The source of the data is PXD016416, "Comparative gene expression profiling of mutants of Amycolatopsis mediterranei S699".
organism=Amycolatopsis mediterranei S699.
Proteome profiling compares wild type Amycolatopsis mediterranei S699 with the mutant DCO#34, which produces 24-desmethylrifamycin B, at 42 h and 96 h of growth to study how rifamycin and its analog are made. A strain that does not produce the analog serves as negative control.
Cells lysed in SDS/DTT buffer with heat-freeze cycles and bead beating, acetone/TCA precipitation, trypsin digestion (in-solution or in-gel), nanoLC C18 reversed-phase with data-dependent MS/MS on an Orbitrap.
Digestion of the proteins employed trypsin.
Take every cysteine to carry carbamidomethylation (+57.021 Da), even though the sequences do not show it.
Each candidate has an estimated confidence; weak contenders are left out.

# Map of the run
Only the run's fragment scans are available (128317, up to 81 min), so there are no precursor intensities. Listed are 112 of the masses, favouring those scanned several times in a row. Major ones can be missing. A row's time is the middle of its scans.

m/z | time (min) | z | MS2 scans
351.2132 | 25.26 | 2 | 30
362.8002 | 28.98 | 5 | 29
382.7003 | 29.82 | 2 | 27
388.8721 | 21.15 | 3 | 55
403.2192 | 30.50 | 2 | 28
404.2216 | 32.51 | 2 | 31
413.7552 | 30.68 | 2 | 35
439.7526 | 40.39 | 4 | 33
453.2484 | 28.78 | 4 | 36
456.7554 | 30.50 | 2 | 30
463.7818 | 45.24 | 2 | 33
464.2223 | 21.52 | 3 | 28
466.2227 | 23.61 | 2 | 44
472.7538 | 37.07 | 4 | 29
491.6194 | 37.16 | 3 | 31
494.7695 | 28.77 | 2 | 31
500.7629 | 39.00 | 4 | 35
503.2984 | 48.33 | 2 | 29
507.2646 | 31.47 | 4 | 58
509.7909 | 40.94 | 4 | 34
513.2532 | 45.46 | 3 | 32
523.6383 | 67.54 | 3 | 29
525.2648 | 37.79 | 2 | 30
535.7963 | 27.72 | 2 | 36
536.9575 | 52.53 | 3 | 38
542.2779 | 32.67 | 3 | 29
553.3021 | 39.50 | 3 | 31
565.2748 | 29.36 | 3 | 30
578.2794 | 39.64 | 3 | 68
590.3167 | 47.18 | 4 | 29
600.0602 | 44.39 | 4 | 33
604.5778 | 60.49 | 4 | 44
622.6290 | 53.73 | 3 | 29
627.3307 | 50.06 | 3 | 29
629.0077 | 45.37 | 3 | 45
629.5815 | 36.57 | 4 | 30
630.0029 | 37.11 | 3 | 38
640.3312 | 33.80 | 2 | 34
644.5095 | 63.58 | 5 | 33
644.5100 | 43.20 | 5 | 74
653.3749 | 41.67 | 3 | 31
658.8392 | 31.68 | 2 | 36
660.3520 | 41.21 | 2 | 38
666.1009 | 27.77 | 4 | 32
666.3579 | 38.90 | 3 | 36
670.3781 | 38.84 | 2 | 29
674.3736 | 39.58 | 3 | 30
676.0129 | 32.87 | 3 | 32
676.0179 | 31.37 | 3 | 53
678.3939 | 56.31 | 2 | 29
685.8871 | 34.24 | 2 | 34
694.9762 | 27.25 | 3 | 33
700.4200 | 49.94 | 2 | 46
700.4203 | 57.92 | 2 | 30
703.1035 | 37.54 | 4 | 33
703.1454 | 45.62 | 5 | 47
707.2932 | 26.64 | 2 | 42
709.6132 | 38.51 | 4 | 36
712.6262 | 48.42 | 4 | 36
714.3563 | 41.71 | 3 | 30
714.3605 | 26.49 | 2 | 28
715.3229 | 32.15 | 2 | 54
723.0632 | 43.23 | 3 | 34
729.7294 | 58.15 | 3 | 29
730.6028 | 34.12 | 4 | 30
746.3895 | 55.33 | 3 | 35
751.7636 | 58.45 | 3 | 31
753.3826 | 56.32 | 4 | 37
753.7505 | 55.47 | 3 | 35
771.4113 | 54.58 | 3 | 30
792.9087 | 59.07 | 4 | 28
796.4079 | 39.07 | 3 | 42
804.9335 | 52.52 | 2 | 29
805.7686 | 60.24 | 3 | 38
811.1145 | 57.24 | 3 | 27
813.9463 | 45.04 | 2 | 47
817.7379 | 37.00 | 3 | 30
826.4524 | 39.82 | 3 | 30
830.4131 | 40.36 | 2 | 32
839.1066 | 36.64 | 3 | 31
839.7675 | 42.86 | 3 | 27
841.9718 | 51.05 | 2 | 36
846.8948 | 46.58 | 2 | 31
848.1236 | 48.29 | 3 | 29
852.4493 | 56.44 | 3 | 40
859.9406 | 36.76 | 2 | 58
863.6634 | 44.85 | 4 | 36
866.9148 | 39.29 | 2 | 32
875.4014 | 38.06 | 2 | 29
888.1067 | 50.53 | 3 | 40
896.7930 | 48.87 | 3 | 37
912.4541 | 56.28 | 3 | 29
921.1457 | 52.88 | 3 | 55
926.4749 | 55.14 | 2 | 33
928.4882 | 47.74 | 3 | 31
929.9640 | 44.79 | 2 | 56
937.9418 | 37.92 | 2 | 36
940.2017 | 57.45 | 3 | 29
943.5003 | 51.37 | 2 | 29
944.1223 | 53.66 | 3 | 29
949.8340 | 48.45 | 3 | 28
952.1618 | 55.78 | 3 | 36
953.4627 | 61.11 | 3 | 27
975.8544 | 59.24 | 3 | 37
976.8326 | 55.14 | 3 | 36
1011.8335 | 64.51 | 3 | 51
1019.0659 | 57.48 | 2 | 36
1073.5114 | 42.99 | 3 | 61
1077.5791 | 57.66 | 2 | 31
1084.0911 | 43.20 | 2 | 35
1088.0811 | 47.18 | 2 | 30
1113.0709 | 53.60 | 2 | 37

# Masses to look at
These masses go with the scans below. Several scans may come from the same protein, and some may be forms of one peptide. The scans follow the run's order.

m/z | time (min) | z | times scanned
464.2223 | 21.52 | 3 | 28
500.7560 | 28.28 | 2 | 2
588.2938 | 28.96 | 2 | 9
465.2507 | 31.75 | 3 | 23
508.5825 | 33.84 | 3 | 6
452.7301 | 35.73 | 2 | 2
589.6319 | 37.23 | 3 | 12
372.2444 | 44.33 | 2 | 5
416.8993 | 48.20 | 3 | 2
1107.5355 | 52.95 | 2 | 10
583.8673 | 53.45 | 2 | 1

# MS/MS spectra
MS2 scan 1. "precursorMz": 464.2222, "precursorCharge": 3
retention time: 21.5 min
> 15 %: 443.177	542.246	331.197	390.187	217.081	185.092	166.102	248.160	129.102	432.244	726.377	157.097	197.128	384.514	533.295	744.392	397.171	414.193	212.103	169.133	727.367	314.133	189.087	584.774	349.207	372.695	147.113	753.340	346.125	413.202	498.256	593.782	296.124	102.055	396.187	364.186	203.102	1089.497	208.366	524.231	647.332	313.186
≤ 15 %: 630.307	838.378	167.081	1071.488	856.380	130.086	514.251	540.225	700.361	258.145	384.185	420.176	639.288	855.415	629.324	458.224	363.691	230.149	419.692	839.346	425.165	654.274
Identified fragments: no ion series assigned
Putative IDs: no confident match

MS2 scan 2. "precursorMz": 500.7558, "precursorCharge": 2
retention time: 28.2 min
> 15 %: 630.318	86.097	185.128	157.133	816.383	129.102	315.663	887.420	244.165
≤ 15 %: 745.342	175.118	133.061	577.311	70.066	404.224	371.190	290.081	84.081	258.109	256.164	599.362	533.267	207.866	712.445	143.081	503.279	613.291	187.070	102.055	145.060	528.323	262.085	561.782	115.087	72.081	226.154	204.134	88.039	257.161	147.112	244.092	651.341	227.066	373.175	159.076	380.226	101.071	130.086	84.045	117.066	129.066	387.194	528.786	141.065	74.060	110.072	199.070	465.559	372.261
Identified fragments:
175.118  y1 +R
404.224  y3 +TQ
533.267  y4 +E
630.318  y5 +P
315.663  y5++
745.342  y6 +D
373.175  y6++
816.383  y7 +A
887.420  y8 +A
185.128  b2 +IA
256.164  b3 +A
371.190  b4 +D
387.194  y3-NH3
613.291  y5-NH3
157.133  a2
115.087  internal-AA-CO
143.081  internal-AA
159.076  internal-AD-CO
187.070  internal-AD
258.109  internal-AAD
70.066  Imm-P
74.060  Imm-T
84.045  Imm-E-H2O
86.097  Imm-L/I
88.039  Imm-D
101.071  Imm-Q
102.055  Imm-E
Putative IDs:
1) IAADPETQR (confidence 0.99)
Protein: L-rhamnose mutarotase (RAM_20160, A0A9R0NXK0)

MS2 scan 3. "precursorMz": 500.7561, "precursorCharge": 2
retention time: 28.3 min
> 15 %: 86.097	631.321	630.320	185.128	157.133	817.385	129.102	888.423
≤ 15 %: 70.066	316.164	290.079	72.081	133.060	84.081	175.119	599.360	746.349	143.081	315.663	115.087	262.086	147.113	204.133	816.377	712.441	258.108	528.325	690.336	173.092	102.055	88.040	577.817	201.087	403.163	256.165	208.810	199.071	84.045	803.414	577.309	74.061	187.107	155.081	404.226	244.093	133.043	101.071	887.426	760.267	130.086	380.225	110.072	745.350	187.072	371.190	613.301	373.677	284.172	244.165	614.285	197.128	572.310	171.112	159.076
The same precursor as scan 2 and at about the same time. Recurring here: that scan's b4, y1, y3, y5, y5++, y6, y7 and y8.
Identified fragments:
175.119  y1 +R
404.226  y3 +TQ
630.320  y5 +PE
315.663  y5++
745.350  y6 +D
816.377  y7 +A
887.426  y8 +A
185.128  b2 +IA
256.165  b3 +A
371.190  b4 +D
613.301  y5-NH3
157.133  a2
115.087  internal-AA-CO
143.081  internal-AA
159.076  internal-AD-CO
187.072  internal-AD
258.108  internal-AAD
70.066  Imm-P
74.061  Imm-T
84.045  Imm-E-H2O
86.097  Imm-L/I
88.040  Imm-D
101.071  Imm-Q
102.055  Imm-E
Putative IDs:
1) IAADPETQR (confidence 0.99)
Protein: L-rhamnose mutarotase (RAM_20160, A0A9R0NXK0)

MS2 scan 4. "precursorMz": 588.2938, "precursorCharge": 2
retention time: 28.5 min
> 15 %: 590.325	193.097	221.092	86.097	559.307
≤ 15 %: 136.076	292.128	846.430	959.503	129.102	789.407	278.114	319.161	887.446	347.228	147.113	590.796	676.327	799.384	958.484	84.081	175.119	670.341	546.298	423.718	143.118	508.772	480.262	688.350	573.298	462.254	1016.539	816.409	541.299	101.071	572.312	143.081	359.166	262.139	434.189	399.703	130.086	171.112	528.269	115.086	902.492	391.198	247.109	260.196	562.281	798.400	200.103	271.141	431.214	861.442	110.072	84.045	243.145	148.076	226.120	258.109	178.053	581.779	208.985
Identified fragments: no ion series assigned
Putative IDs: no peptide assigned

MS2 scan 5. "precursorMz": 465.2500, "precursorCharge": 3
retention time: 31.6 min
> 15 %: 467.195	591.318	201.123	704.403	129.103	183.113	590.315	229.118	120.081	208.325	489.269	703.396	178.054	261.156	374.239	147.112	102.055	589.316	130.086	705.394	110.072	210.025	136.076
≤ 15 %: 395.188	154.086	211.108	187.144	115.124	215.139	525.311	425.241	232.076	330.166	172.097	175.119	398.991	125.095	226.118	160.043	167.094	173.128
Identified fragments: no ion series assigned
Putative IDs: not identified

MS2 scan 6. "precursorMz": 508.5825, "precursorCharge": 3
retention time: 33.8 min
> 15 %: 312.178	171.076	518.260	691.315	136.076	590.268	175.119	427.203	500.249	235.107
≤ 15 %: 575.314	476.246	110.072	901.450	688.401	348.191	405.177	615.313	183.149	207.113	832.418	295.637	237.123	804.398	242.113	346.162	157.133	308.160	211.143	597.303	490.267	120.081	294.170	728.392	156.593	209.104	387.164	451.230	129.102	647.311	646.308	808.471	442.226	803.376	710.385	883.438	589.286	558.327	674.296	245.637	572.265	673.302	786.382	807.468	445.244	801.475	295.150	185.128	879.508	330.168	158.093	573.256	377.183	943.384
Identified fragments: no ion series assigned
Putative IDs: unassigned

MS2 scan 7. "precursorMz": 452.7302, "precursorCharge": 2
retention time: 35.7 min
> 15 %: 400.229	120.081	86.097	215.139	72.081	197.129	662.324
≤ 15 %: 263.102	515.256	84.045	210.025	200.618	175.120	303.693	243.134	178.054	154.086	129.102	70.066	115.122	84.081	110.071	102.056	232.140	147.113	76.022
Identified fragments:
175.120  y1 +R
232.140  y2 +G
400.229  y4 +PA
200.618  y4++
515.256  y5 +D
662.324  y6 +F
243.134  b2 +EL
102.056  a1
215.139  a2
263.102  internal-FD
70.066  Imm-P
84.045  Imm-E-H2O
86.097  Imm-L/I
120.081  Imm-F
Putative IDs:
1) ELFDPAGR (confidence 0.99)
Protein: Permease for cytosine/purines uracil thiamine allantoin (RAM_46140, A0A9R0P7C7)

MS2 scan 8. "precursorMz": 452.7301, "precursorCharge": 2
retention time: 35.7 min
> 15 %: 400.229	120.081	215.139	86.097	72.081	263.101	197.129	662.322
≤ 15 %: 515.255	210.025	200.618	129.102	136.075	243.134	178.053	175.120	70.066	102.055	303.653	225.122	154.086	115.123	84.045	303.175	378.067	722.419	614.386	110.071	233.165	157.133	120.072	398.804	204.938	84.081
Same precursor as scan 7 and at about the same time. The peaks in common include that scan's b2, y1, y4, y4++, y5 and y6.
Identified fragments:
175.120  y1 +R
303.175  y3 +AG
400.229  y4 +P
200.618  y4++
515.255  y5 +D
662.322  y6 +F
243.134  b2 +EL
225.122  b2-H2O
102.055  a1
215.139  a2
263.101  internal-FD
70.066  Imm-P
84.045  Imm-E-H2O
86.097  Imm-L/I
120.081  Imm-F
Putative IDs:
1) ELFDPAGR (confidence 0.99)
Protein: Permease for cytosine/purines uracil thiamine allantoin (RAM_46140, A0A9R0P7C7)

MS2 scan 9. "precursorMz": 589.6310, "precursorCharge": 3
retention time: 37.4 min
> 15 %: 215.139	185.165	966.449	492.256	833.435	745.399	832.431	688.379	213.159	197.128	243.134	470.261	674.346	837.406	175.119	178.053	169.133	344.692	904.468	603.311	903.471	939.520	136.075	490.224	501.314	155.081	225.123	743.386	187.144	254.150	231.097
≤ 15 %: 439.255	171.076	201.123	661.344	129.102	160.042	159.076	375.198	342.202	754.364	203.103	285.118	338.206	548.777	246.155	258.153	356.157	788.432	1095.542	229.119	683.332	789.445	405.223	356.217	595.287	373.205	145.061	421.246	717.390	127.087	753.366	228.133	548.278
Identified fragments: no ion series assigned
Putative IDs: no reliable match
A peptide near this m/z would explain some peaks: LVEYALDEAR, 2+, precursor 589.81. Ions: y1 175.119, b2 213.159, y2 246.155, b3 342.202, y3 375.198, y4 490.224, y5 603.311, y6 674.346, y7 837.406, y8 966.449

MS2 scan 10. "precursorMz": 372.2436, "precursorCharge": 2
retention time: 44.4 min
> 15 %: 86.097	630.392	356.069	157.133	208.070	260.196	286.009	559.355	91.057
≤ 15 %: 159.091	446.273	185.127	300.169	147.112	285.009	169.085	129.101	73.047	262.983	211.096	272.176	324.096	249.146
Identified fragments:
446.273  y4
559.355  y5 +I
630.392  y6 +A
185.127  b2 +LA
157.133  a2
86.097  Imm-L/I
Putative IDs:
1) LAISLAR (confidence 0.60)
Protein: LacI family transcriptional regulator (RAM_22980, A0A9R0U9V7), if the peptide is right

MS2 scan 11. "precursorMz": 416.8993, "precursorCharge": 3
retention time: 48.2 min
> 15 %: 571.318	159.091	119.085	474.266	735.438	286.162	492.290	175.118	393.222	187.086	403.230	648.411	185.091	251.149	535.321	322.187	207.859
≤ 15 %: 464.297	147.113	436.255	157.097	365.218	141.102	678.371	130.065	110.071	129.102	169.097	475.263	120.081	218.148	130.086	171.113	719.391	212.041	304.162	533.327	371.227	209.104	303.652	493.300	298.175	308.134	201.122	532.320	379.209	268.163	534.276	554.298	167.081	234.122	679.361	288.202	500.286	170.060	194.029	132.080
Identified fragments:
175.118  y1 +R
304.162  y2 +E
403.230  y3 +V
474.266  y4 +A
571.318  y5 +P
286.162  y5++
251.149  b2 +LH
322.187  b3 +A
393.222  b4 +A
492.290  b5 +V
678.371  b6 +W
554.298  y5-NH3
464.297  a5
141.102  internal-PA-CO
169.097  internal-PA
171.113  internal-AV
209.104  internal-HA
268.163  internal-PAV
379.209  internal-HAAV
110.071  Imm-H
159.091  Imm-W
Putative IDs:
1) LHAAVWPAVER (confidence 0.99)
Protein: L-rhamnose mutarotase (RAM_20160, A0A9R0NXK0)

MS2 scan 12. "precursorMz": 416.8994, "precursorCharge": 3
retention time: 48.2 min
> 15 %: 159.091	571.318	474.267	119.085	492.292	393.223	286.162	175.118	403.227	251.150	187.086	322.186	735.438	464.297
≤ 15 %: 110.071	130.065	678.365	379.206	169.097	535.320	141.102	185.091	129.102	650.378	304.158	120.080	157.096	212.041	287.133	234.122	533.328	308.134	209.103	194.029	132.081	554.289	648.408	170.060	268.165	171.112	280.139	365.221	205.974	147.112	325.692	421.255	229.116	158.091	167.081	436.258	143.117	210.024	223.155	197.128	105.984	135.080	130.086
The same precursor as scan 11 and at about the same time. The peaks in common include scan 11's b5, b6, y1, y2, y3, y4, y5 and y5++.
Identified fragments:
175.118  y1 +R
304.158  y2 +E
403.227  y3 +V
474.267  y4 +A
571.318  y5 +P
286.162  y5++
379.206  y10+++
251.150  b2 +LH
322.186  b3 +A
393.223  b4 +A
492.292  b5 +V
678.365  b6 +W
158.091  y1-NH3
287.133  y2-NH3
554.289  y5-NH3
223.155  a2
464.297  a5
650.378  a6
141.102  internal-PA-CO
143.117  internal-AV-CO
169.097  internal-PA
171.112  internal-AV
209.103  internal-HA
229.116  internal-VE
268.165  internal-PAV
280.139  internal-HAA
110.071  Imm-H
159.091  Imm-W
Putative IDs:
1) LHAAVWPAVER (confidence 0.99)
Protein: L-rhamnose mutarotase (RAM_20160, A0A9R0NXK0)

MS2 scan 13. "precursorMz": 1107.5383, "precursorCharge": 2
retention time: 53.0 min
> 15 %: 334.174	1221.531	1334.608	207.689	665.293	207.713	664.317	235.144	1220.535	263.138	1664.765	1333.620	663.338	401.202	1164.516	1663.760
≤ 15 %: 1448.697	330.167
Identified fragments: no ion series assigned
Putative IDs: unidentified

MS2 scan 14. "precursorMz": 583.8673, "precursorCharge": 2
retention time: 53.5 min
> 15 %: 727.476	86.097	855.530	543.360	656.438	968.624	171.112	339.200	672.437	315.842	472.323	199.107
Identified fragments:
472.323  y4
543.360  y5 +A
656.438  y6 +L
727.476  y7 +A
855.530  y8 +Q
968.624  y9 +L
199.107  b2 +TP
171.112  a2
339.200  internal-PLQ
86.097  Imm-L/I
Putative IDs:
1) TPLQALALALR (confidence 0.99)
Protein: Uncharacterized protein (RAM_46665, A0A9R0P7K2)

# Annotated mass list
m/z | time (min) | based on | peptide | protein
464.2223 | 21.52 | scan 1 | unassigned | -
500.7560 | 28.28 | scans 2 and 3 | IAADPETQR | L-rhamnose mutarotase (A0A9R0NXK0)
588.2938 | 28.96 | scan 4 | unassigned | -
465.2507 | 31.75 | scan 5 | unassigned | -
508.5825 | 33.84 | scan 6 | unassigned | -
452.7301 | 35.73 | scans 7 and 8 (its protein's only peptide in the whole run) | ELFDPAGR | Permease for cytosine/purines uracil thiamine allantoin (A0A9R0P7C7) (rests on one peptide)
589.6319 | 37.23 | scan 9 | unassigned | -
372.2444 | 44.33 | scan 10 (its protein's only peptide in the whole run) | LAISLAR (uncertain) | LacI family transcriptional regulator (A0A9R0U9V7), if the peptide is right (rests on one peptide)
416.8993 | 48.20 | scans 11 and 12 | LHAAVWPAVER | L-rhamnose mutarotase (A0A9R0NXK0)
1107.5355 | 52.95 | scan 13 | unassigned | -
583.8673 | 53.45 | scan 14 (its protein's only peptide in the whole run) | TPLQALALALR | Uncharacterized protein (A0A9R0P7K2) (rests on one peptide)

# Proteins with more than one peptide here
- Scans 2, 3, 11 and 12: 2 peptides of L-rhamnose mutarotase (RAM_20160, A0A9R0NXK0). These scans cover residues 22-32 and 69-77 of its 118 residues.